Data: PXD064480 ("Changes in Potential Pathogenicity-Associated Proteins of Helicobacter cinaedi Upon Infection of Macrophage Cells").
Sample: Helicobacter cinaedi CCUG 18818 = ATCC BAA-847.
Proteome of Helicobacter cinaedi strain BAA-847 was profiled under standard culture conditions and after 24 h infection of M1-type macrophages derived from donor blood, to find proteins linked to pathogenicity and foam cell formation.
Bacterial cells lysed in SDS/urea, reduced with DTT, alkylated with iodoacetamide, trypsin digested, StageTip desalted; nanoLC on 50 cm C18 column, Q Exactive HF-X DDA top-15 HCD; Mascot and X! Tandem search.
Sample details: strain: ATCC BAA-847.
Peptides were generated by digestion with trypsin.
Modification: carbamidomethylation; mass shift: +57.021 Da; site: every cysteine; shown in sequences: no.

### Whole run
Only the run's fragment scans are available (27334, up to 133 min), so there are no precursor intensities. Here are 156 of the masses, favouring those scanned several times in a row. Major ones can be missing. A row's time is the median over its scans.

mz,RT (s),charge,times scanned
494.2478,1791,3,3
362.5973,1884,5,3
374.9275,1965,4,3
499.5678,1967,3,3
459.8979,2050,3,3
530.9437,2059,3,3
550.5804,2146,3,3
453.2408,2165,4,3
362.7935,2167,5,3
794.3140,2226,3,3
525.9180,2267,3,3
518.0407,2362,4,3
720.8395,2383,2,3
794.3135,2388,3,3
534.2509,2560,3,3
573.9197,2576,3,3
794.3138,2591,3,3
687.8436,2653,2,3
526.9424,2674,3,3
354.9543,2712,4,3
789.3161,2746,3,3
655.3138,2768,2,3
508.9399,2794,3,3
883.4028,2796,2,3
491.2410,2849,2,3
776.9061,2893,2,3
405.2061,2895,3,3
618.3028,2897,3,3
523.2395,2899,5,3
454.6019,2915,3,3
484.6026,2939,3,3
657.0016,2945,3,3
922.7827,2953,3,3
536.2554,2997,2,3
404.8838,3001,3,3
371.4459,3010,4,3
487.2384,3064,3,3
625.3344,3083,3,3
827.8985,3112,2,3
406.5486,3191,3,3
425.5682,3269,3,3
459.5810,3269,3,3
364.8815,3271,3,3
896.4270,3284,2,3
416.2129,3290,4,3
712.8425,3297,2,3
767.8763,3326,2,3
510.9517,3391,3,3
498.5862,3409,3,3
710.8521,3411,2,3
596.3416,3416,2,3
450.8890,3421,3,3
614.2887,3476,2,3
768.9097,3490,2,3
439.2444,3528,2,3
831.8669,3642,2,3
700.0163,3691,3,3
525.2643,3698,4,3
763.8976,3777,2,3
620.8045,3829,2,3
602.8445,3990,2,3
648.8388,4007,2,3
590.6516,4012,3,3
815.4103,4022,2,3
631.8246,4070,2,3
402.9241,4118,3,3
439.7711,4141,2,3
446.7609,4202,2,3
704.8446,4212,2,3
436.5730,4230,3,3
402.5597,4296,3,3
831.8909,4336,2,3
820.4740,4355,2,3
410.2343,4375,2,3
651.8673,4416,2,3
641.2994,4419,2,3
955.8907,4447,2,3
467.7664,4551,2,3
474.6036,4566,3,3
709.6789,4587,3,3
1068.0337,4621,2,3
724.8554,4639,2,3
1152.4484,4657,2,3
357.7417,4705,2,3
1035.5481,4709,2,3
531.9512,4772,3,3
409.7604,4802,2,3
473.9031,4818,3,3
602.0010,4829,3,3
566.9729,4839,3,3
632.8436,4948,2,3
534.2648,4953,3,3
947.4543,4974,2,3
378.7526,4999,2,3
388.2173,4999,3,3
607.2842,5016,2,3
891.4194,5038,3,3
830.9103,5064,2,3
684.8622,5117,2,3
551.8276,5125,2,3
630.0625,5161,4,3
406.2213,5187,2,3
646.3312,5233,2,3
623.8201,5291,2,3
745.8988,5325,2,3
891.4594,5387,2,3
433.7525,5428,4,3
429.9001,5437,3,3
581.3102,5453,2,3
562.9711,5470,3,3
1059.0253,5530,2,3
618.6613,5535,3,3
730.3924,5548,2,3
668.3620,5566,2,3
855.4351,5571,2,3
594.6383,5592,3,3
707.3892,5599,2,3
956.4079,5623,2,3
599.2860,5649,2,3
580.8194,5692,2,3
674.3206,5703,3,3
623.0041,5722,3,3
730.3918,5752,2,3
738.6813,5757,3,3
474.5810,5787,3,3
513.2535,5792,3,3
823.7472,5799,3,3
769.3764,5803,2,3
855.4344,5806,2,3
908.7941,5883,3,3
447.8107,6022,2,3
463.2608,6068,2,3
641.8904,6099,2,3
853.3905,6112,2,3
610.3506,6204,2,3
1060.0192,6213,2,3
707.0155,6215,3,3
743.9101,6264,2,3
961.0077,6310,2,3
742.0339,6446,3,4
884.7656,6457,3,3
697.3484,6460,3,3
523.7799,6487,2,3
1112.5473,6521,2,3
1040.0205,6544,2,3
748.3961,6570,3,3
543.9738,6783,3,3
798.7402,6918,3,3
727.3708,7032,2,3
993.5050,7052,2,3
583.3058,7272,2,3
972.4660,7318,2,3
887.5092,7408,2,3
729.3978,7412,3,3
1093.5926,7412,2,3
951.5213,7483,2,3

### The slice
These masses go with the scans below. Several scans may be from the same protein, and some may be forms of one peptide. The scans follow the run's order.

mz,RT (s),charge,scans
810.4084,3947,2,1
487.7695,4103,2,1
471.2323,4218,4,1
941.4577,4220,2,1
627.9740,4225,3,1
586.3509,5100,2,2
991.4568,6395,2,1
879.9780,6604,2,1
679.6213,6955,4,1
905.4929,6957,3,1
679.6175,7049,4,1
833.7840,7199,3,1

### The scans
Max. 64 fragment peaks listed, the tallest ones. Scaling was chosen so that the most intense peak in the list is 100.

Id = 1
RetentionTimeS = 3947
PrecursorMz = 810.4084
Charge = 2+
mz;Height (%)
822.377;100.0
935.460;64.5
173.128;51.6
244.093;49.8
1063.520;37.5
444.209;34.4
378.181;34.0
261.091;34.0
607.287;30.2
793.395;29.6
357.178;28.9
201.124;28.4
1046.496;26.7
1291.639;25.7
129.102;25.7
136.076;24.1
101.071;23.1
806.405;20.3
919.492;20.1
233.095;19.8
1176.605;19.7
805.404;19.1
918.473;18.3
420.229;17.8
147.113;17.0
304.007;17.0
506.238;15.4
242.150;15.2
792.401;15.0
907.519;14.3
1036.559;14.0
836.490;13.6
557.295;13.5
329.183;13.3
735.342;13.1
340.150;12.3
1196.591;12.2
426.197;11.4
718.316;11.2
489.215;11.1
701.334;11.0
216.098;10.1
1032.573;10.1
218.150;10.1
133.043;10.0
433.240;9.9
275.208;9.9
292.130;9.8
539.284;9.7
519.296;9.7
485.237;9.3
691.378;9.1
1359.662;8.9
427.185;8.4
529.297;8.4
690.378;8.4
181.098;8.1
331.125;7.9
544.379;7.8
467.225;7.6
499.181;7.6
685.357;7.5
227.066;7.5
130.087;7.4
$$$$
Interpreted peaks:
imm Q	101.07
y_1-18	129.10
y_1-17	130.09
imm C(cam)	133.04
y_1	147.11
a_2	173.13
b_2	201.12
int. SQ	216.10
y_2	218.15
int. LQ	242.15
int. QD	244.09
b_3	329.18
int. LQD	357.18
y_3	378.18
b_4-18	426.20
b_4-17	427.19
b_4	444.21
int. QDLQ	485.24
y_4-17	489.22
y_4	506.24
a_5	529.30
b_5-18	539.28
b_5	557.30
y_5	607.29
b_6	685.36
y_6-17	718.32
y_6	735.34
y_7	822.38
y_8	935.46
y_9-17	1046.50
y_9	1063.52
y_10	1176.61
y_11	1291.64
Ranking:
1. SLQDLQISQTQCAK, probability 0.99
Protein: Histidinol dehydrogenase (hisD, A0AAI8QGV1)

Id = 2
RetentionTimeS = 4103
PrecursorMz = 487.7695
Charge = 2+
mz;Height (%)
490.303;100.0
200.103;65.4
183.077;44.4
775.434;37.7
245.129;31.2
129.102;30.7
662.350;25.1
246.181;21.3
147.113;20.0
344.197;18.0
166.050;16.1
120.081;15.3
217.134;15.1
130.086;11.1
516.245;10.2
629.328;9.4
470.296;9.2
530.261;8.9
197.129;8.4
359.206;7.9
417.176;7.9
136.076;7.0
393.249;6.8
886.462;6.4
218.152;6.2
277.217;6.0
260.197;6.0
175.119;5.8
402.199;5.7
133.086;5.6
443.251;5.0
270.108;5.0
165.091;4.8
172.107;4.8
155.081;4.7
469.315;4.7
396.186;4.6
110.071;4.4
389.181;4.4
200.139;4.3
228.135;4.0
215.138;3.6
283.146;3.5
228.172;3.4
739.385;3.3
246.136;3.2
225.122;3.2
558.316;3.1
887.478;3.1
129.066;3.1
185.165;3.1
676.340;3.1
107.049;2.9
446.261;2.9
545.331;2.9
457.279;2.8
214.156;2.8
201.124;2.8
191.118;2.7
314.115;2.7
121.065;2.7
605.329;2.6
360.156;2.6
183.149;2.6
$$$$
Interpreted peaks:
imm F	120.08
y_1-18	129.10
y_1-17	130.09
y_1	147.11
a_2	172.11
b_2-17	183.08
b_2	200.10
int. PF-28	217.13
y_2-18	228.17
int. PF	245.13
y_2	246.18
int. GDP	270.11
int. PFV	344.20
int. DPF	360.16
y_3	393.25
int. GDPF	417.18
y_4	490.30
y_5	605.33
y_6	662.35
y_7	775.43
y_8-17	886.46
Ranking:
1. AQIGDPFVK, probability 0.99
Protein: Large ribosomal subunit protein bL21 (rplU, A0AAI8QGT7)

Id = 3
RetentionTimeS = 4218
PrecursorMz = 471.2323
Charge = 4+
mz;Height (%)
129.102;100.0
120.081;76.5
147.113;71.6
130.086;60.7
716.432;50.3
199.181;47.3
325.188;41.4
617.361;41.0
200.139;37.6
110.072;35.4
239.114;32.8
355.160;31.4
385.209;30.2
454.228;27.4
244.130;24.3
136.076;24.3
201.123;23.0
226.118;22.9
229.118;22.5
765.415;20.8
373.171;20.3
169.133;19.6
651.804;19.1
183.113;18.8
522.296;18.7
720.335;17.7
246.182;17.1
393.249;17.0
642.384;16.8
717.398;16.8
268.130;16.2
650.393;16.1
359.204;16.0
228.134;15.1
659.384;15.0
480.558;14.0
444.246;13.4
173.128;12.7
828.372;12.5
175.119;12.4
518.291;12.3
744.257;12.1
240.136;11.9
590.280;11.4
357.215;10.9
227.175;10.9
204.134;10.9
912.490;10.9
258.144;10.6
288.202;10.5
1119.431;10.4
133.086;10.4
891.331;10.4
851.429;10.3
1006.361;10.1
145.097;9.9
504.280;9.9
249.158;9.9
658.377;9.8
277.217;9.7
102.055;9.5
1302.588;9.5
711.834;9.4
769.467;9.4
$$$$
Interpreted peaks:
imm E	102.06
imm H	110.07
imm F	120.08
y_1-18	129.10
y_1-17	130.09
y_1	147.11
a_2	199.18
b_2	227.18
y_2	246.18
int. DKE-18	355.16
int. DKE	373.17
y_3	393.25
y_11^3	480.56
y_4-18	504.28
y_4	522.30
y_14^3	590.28
y_5	650.39
y_10^2	651.80
y_11^2	720.34
y_6	765.42
y_13^2	828.37
y_7	912.49
y_10	1302.59
Ranking:
1. ILDTHTCEFDKEFVK, probability 0.99
Protein: Histidinol dehydrogenase (hisD, A0AAI8QGV1)

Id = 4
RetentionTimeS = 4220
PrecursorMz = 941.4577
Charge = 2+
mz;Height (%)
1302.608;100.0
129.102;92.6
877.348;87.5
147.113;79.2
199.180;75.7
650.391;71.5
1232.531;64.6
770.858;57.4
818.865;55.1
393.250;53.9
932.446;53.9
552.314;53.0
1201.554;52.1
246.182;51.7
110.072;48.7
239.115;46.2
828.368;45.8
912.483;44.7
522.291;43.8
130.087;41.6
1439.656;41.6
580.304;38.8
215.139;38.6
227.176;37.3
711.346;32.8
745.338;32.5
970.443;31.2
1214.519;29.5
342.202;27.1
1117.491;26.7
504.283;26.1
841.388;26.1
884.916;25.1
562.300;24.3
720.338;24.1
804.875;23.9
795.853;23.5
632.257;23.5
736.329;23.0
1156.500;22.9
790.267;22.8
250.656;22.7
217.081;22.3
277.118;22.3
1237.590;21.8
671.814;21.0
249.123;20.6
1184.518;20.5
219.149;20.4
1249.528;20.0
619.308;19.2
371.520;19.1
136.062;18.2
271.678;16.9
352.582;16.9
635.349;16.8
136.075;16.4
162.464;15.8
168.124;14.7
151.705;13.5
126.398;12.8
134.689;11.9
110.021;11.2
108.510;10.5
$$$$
Same neutral mass as scan 3, at another charge and at about the same time. Shared peaks include that scan's y_2, y_3, y_4, y_5, y_7, y_10, y_11^2 and y_13^2.
Interpreted peaks:
imm H	110.07
y_1-18	129.10
y_1-17	130.09
y_1	147.11
a_2	199.18
int. DT	217.08
b_2	227.18
int. TH	239.12
y_2	246.18
int. EF-28	249.12
int. EF	277.12
b_3	342.20
y_3	393.25
y_4-18	504.28
y_4	522.29
a_5	552.31
b_5-18	562.30
b_5	580.30
y_5	650.39
b_11-18^2	671.81
y_11^2	720.34
b_12-18^2	736.33
b_12^2	745.34
y_12^2	770.86
b_13^2	818.87
y_13^2	828.37
b_7	841.39
y_14^2	884.92
y_7	912.48
parent-18^2	932.45
b_8	970.44
b_9	1117.49
y_9-17	1184.52
y_9	1201.55
b_10-18	1214.52
b_10	1232.53
y_10	1302.61
y_11	1439.66
Ranking:
1. ILDTHTCEFDKEFVK, probability 0.99
Protein: Histidinol dehydrogenase (hisD, A0AAI8QGV1)

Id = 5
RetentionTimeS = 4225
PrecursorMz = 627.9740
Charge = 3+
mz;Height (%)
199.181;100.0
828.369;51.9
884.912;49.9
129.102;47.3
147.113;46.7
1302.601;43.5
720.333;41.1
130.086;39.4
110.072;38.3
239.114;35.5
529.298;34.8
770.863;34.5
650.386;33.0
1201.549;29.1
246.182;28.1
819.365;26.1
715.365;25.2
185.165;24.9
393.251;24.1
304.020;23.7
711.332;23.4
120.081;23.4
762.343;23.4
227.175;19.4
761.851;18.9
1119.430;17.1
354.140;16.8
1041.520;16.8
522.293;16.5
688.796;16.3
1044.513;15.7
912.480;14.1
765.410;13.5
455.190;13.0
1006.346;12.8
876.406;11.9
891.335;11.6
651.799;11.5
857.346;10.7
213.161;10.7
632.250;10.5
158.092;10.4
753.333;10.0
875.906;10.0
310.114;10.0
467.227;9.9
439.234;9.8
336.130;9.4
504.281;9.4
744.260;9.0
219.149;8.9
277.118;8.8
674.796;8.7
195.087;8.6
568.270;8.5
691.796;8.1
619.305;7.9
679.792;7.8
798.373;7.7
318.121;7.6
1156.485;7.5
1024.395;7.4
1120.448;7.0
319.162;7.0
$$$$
Same neutral mass as scan 3, at another charge and at about the same time. Shared peaks include that scan's y_4, y_5, y_6, y_7, y_10, y_10^2, y_11^2 and y_13^2.
Interpreted peaks:
imm H	110.07
imm F	120.08
y_1-18	129.10
y_1-17	130.09
y_1	147.11
a_2	199.18
b_2	227.18
int. TH	239.11
y_2	246.18
int. EF	277.12
int. DTH-18	336.13
int. DTH	354.14
y_3	393.25
int. DTHT	455.19
int. LDTH	467.23
y_4-18	504.28
y_4	522.29
y_5	650.39
y_10^2	651.80
y_11-18^2	711.33
y_11^2	720.33
y_12-18^2	761.85
y_12-17^2	762.34
y_6	765.41
y_12^2	770.86
y_13-18^2	819.37
y_13^2	828.37
y_14-18^2	875.91
y_14-17^2	876.41
y_14^2	884.91
y_7	912.48
y_8	1041.52
y_9	1201.55
y_10	1302.60
Ranking:
1. ILDTHTCEFDKEFVK, probability 0.99
Protein: Histidinol dehydrogenase (hisD, A0AAI8QGV1)

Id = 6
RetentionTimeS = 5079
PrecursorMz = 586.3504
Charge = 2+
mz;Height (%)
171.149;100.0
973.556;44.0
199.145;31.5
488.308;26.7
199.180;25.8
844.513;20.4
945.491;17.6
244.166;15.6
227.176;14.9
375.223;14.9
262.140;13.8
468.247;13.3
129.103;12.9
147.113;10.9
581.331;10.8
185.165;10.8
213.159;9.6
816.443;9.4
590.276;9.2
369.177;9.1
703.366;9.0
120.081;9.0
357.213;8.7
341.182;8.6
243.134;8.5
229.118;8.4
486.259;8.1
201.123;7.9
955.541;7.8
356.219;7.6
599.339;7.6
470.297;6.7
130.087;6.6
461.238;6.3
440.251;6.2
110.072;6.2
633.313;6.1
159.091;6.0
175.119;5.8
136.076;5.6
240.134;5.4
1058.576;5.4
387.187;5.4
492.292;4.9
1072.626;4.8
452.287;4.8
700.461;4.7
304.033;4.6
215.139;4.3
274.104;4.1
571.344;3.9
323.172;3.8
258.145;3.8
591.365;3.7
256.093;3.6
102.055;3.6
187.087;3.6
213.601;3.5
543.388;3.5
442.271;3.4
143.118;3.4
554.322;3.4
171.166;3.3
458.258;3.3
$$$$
Interpreted peaks:
imm E	102.06
y_1-18	129.10
y_1-17	130.09
y_1	147.11
a_2	171.15
int. IV-28	185.17
b_2	199.15
int. LL-28	199.18
int. SI	201.12
int. IV	213.16
int. LL	227.18
int. VE	229.12
int. GSI-18	240.13
int. EGS-18	256.09
int. GSI	258.15
y_2	262.14
int. EGS	274.10
y_3-18	357.21
y_3	375.22
int. EGSI	387.19
y_4-18	470.30
y_4	488.31
y_6	700.46
y_8	844.51
y_9-18	955.54
y_9	973.56
y_10	1072.63
Ranking:
1. VVEGSIVLLDK, probability 0.99
Protein: Large ribosomal subunit protein bL21 (rplU, A0AAI8QGT7)

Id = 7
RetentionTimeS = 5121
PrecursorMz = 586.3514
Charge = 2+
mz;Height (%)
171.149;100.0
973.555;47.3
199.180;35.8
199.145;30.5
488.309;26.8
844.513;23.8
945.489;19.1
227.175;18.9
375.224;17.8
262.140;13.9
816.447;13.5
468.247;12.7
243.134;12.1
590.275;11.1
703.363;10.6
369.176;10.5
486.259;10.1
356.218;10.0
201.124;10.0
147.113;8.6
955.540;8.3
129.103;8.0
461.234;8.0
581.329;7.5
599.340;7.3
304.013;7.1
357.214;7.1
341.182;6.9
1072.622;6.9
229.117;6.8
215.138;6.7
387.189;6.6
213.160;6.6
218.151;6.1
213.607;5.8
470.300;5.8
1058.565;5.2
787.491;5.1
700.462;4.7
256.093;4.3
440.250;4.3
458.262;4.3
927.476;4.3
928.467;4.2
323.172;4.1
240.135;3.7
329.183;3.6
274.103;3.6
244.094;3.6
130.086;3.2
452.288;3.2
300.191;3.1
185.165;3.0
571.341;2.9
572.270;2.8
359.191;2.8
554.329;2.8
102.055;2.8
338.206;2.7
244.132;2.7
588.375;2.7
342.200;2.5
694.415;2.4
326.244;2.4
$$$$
The same precursor as scan 6. Recurring here: scan 6's y_1, y_2, y_3, y_4, y_6, y_8, y_9 and y_10.
Interpreted peaks:
imm E	102.06
y_1-18	129.10
y_1-17	130.09
y_1	147.11
a_2	171.15
int. IV-28	185.17
b_2	199.15
int. LL-28	199.18
int. SI	201.12
int. IV	213.16
int. LL	227.18
int. VE	229.12
y_2-18	244.13
int. EGS-18	256.09
y_2	262.14
int. EGS	274.10
a_3	300.19
int. IVL	326.24
int. LLD	342.20
y_3-18	357.21
y_3	375.22
int. EGSI	387.19
y_4-18	470.30
y_4	488.31
y_6	700.46
y_7	787.49
y_8	844.51
y_9-18	955.54
y_9	973.56
y_10	1072.62
Ranking:
1. VVEGSIVLLDK, probability 0.99
Protein: Large ribosomal subunit protein bL21 (rplU, A0AAI8QGT7)

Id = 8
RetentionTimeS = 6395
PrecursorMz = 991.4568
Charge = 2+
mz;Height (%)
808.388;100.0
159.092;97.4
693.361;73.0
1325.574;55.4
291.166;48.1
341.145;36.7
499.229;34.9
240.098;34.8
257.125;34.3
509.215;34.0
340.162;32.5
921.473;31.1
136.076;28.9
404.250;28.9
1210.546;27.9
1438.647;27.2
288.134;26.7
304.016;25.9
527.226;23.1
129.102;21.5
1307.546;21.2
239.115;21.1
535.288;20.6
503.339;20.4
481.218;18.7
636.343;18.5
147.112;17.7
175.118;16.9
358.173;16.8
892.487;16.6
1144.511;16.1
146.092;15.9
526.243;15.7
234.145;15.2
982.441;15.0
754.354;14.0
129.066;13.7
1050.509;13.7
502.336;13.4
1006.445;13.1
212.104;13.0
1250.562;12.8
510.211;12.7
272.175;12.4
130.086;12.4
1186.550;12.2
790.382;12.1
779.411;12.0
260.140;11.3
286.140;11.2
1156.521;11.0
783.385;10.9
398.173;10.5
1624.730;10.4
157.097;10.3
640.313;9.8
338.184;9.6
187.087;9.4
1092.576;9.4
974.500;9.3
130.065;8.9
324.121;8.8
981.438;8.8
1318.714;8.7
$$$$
Interpreted peaks:
y_1-18	129.10
y_1-17	130.09
y_1	147.11
imm W	159.09
y_2	234.15
b_2-18	239.12
b_2-17	240.10
b_2	257.13
int. TW-28	260.14
int. LN[Deamidated]G	286.14
int. TW	288.13
y_3	291.17
b_3-18	340.16
b_3-17	341.15
b_3	358.17
y_4	404.25
b_4-18	526.24
b_4-17	527.23
y_5	535.29
y_6	636.34
b_5-17	640.31
y_7	693.36
b_6-18	754.35
y_8-18	790.38
y_8	808.39
y_9	921.47
parent-18^2	982.44
y_10	1050.51
b_9-18	1156.52
y_11	1210.55
y_12-18	1307.55
y_12	1325.57
y_13	1438.65
y_14	1624.73
Ranking:
1. QQTWIDCELN[Deamidated]GTMLGSK, probability 0.99
Protein: Histidinol dehydrogenase (hisD, A0AAI8QGV1)

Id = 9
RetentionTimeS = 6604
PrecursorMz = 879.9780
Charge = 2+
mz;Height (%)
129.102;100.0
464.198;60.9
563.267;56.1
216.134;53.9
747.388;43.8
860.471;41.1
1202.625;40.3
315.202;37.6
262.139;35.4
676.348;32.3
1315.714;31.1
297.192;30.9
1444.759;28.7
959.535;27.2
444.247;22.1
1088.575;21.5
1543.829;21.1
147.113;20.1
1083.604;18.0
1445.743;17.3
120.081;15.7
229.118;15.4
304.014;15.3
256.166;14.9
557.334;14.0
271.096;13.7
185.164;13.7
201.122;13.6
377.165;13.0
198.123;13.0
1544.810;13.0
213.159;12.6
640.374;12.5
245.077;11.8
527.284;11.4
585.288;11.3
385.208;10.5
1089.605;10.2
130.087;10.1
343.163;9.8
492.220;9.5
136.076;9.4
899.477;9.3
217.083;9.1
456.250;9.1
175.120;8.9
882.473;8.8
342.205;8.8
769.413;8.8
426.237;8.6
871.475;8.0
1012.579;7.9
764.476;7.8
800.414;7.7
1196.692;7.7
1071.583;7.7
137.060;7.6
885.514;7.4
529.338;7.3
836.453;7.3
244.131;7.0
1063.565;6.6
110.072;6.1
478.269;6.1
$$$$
Interpreted peaks:
y_1-18	129.10
y_1-17	130.09
y_1	147.11
int. VL-28	185.16
b_2-18	198.12
int. VE-28	201.12
int. VL	213.16
b_2	216.13
int. VE	229.12
y_2-18	244.13
y_2	262.14
b_3-18	297.19
b_3	315.20
int. VEL	342.21
int. NEV	343.16
y_3	377.17
b_4-18	426.24
b_4	444.25
y_4	464.20
a_5	529.34
b_5	557.33
y_5	563.27
y_6	676.35
y_7	747.39
b_7	800.41
y_15^2	836.45
y_8	860.47
parent-17^2	871.48
b_8-17	882.47
b_8	899.48
y_9	959.54
b_9	1012.58
b_10	1083.60
y_10	1088.58
b_11	1196.69
y_11	1202.63
y_12	1315.71
y_13	1444.76
y_14	1543.83
Ranking:
1. SKVELNEVLAIVSDDK, probability 0.99
Protein: Large ribosomal subunit protein bL21 (rplU, A0AAI8QGT7)

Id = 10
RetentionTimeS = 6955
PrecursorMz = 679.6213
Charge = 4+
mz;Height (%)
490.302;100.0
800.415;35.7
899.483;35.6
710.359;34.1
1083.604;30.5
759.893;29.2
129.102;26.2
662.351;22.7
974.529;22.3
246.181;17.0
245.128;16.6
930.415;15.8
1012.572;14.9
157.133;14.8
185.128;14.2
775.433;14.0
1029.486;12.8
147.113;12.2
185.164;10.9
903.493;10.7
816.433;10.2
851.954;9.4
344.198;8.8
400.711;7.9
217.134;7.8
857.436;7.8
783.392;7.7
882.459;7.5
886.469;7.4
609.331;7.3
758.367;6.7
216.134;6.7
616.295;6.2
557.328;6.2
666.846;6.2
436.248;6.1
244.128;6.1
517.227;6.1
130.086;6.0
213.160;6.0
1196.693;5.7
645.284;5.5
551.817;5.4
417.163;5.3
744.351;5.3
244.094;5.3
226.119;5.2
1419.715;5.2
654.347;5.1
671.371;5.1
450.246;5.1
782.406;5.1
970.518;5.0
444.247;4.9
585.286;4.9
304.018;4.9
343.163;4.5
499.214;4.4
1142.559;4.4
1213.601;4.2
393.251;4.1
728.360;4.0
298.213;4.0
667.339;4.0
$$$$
Interpreted peaks:
y_1-18	129.10
y_1-17	130.09
y_1	147.11
int. LA-28	157.13
int. LA	185.13
int. VL-28	185.16
int. VL	213.16
b_2	216.13
int. PF-28	217.13
int. NE	244.09
int. DK	244.13
int. PF	245.13
y_2	246.18
int. LAI	298.21
int. NEV	343.16
int. PFV	344.20
y_3	393.25
b_7^2	400.71
int. VSDD	417.16
b_4	444.25
b_8^2	450.25
y_4	490.30
y_10^2	551.82
b_5	557.33
y_11^2	609.33
b_6-17	654.35
y_6	662.35
y_12^2	666.85
b_6	671.37
y_13^2	710.36
y_14^2	759.89
y_7	775.43
b_7-18	782.41
b_7-17	783.39
b_7	800.42
y_15^2	816.43
y_16^2	851.95
b_8-17	882.46
y_8-17	886.47
b_8	899.48
y_8	903.49
b_18^2	970.52
y_9	974.53
b_9	1012.57
b_10	1083.60
b_11	1196.69
y_13	1419.72
Ranking:
1. SKVELNEVLAIVSDDKAQIGDPFVK as its M+1 isotope, probability 0.99
Protein: Large ribosomal subunit protein bL21 (rplU, A0AAI8QGT7)

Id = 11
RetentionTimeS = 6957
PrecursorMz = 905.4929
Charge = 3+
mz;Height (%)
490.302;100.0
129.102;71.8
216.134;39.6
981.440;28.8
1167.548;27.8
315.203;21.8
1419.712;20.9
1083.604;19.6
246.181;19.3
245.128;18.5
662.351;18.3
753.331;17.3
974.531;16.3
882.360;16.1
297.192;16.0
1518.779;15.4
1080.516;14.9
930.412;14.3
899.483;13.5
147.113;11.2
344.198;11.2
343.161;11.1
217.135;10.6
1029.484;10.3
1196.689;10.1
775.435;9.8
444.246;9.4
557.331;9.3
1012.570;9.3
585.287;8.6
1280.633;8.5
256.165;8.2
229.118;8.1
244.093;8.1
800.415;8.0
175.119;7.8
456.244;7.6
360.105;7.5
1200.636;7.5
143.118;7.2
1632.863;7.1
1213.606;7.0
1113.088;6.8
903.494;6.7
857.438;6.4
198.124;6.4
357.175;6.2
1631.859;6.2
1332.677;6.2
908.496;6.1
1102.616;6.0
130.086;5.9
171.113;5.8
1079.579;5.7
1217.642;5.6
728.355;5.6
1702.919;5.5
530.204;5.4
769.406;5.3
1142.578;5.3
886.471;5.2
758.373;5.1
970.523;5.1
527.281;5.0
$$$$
Against scan 9, this peptide measures about 955.52 Da heavier. Shared peaks include scan 9's b_4, b_5, b_7, b_8, b_9, b_10, b_11 and y_1. Moved by the same mass: scan 9's y_2 to 1217.64 (y_11 here), y_3 to 1332.68 (y_12 here), y_4 to 1419.71 (y_13 here), y_5 to 1518.78 (y_14 here), y_6 to 1631.86 (y_15 here).
Interpreted peaks:
y_1-18	129.10
y_1-17	130.09
int. IG-28	143.12
y_1	147.11
int. IG	171.11
b_2-18	198.12
b_2	216.13
int. PF-28	217.14
int. VE	229.12
int. NE	244.09
int. PF	245.13
y_2	246.18
b_3-18	297.19
b_3	315.20
int. NEV	343.16
int. PFV	344.20
int. ELN	357.18
b_4	444.25
int. VELN	456.24
y_4	490.30
b_5	557.33
y_6	662.35
y_7	775.44
b_7	800.42
y_8-17	886.47
b_8	899.48
y_8	903.49
y_17^2	908.50
b_18^2	970.52
y_9	974.53
b_9	1012.57
y_20^2	1079.58
b_10	1083.60
y_10	1102.62
b_21^2	1113.09
b_11	1196.69
y_22^2	1200.64
y_11	1217.64
y_12	1332.68
y_13	1419.71
y_14	1518.78
y_15	1631.86
y_15 M+1	1632.86
Ranking:
1. SKVELNEVLAIVSDDKAQIGDPFVK, probability 0.99
Protein: Large ribosomal subunit protein bL21 (rplU, A0AAI8QGT7)

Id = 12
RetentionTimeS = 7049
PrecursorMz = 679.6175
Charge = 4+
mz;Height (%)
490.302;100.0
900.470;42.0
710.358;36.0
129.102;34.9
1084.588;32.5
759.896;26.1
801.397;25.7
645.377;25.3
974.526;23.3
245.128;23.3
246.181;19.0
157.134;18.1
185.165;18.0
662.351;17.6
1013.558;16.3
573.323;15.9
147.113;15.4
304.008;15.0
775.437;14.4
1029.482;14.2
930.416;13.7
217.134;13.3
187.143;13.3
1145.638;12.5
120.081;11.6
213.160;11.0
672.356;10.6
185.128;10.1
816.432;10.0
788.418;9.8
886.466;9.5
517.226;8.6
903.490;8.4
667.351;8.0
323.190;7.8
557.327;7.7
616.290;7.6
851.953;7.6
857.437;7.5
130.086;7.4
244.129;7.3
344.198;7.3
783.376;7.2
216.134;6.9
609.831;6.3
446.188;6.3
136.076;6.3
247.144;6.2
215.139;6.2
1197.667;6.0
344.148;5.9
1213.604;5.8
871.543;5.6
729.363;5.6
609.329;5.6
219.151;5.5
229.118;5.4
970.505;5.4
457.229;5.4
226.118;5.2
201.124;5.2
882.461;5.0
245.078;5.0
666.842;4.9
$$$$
Relative to scan 11, the neutral mass is about 0.98 Da heavier. The peaks in common include scan 11's b_5, y_1, y_2, y_4, y_6, y_7, y_8 and y_9. Shifted by that mass: scan 11's b_7 to 801.40, b_8 to 900.47, b_9 to 1013.56, b_10 to 1084.59, b_11 to 1197.67.
Interpreted peaks:
imm F	120.08
y_1-18	129.10
y_1-17	130.09
y_1	147.11
int. LA-28	157.13
int. LA	185.13
int. VL-28	185.17
int. VE-28	201.12
int. VL	213.16
b_2	216.13
int. PF-28	217.13
int. FV-28	219.15
int. VE	229.12
int. DK	244.13
int. N[Deamidated]E	245.08
int. PF	245.13
y_2	246.18
int. FV	247.14
int. N[Deamidated]EV	344.15
int. PFV	344.20
int. SDDK	446.19
int. VELN[Deamidated]	457.23
y_4	490.30
b_5	557.33
y_11^2	609.33
y_11^2 M+1	609.83
y_6	662.35
y_12^2	666.84
b_6	672.36
y_13^2	710.36
y_14^2	759.90
y_7	775.44
b_7	801.40
y_15^2	816.43
y_16^2	851.95
b_8-18	882.46
y_8-17	886.47
b_8	900.47
y_8	903.49
y_9	974.53
b_9	1013.56
b_10	1084.59
b_11	1197.67
Ranking:
1. SKVELN[Deamidated]EVLAIVSDDKAQIGDPFVK, probability 0.98
Protein: Large ribosomal subunit protein bL21 (rplU, A0AAI8QGT7)

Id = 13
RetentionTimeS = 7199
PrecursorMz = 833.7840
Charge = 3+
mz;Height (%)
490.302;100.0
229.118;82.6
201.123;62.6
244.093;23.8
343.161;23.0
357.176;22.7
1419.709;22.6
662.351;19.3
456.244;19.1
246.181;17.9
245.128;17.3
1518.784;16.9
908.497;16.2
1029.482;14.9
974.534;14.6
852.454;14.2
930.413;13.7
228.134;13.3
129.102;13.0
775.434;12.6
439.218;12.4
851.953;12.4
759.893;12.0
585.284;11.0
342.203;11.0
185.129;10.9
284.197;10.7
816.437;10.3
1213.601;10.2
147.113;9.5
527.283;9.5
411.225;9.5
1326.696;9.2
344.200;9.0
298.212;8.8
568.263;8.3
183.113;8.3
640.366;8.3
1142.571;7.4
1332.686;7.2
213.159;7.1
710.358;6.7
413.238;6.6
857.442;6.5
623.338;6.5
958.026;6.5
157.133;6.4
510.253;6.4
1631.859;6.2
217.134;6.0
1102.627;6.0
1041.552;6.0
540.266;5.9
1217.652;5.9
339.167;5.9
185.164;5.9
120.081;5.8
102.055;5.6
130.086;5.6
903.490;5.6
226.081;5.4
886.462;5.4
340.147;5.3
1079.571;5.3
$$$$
Compared with scan 11, this peptide measures about 215.13 Da lighter. Shared peaks include scan 11's y_10, y_11, y_12, y_13, y_14, y_15, y_17^2 and y_20^2. Moved by the same mass: scan 11's b_4 to 229.12 (b_2 here), b_5 to 342.20 (b_3 here), b_7 to 585.28 (b_5 here).
Interpreted peaks:
imm E	102.06
imm F	120.08
y_1-18	129.10
y_1-17	130.09
y_1	147.11
int. LA-28	157.13
int. LA	185.13
int. VL-28	185.16
a_2	201.12
int. VL	213.16
int. PF-28	217.13
int. NE-18	226.08
int. LN	228.13
b_2	229.12
int. NE	244.09
int. PF	245.13
y_2	246.18
int. VLA	284.20
int. LAI	298.21
int. ELN-18	339.17
b_3	342.20
int. NEV	343.16
int. PFV	344.20
int. ELN	357.18
int. EVLA	413.24
b_4-17	439.22
b_4	456.24
y_4	490.30
b_5-17	568.26
b_5	585.28
y_6	662.35
y_13^2	710.36
y_14^2	759.89
y_7	775.43
y_15^2	816.44
y_16^2	851.95
y_16^2 M+1	852.45
y_8-17	886.46
y_8	903.49
y_17^2	908.50
y_18^2	958.03
y_9	974.53
y_20^2	1079.57
y_10	1102.63
y_11	1217.65
y_12	1332.69
y_13	1419.71
y_14	1518.78
y_15	1631.86
Ranking:
1. VELNEVLAIVSDDKAQIGDPFVK, probability 0.99
Protein: Large ribosomal subunit protein bL21 (rplU, A0AAI8QGT7)

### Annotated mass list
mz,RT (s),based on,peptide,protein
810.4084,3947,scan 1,SLQDLQISQTQCAK,hisD
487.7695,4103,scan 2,AQIGDPFVK,rplU
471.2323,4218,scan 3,ILDTHTCEFDKEFVK,hisD
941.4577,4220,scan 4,ILDTHTCEFDKEFVK,hisD
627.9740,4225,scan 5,ILDTHTCEFDKEFVK,hisD
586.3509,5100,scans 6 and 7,VVEGSIVLLDK,rplU
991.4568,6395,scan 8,QQTWIDCELN[Deamidated]GTMLGSK,hisD
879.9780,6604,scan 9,SKVELNEVLAIVSDDK,rplU
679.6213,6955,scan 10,SKVELNEVLAIVSDDKAQIGDPFVK as its M+1 isotope,rplU
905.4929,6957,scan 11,SKVELNEVLAIVSDDKAQIGDPFVK,rplU
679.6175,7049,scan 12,SKVELN[Deamidated]EVLAIVSDDKAQIGDPFVK,rplU
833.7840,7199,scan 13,VELNEVLAIVSDDKAQIGDPFVK,rplU

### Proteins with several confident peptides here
- Scans 1, 3, 4, 5 and 8: 3 peptides of Histidinol dehydrogenase (hisD, A0AAI8QGV1). These scans cover residues 3-17, 62-75 and 104-120 of its 433 residues.
- Scans 2, 6, 7, 9, 10, 11, 12 and 13: 5 peptides of Large ribosomal subunit protein bL21 (rplU, A0AAI8QGT7). These scans cover residues 14-24 and 31-55 of its 104 residues.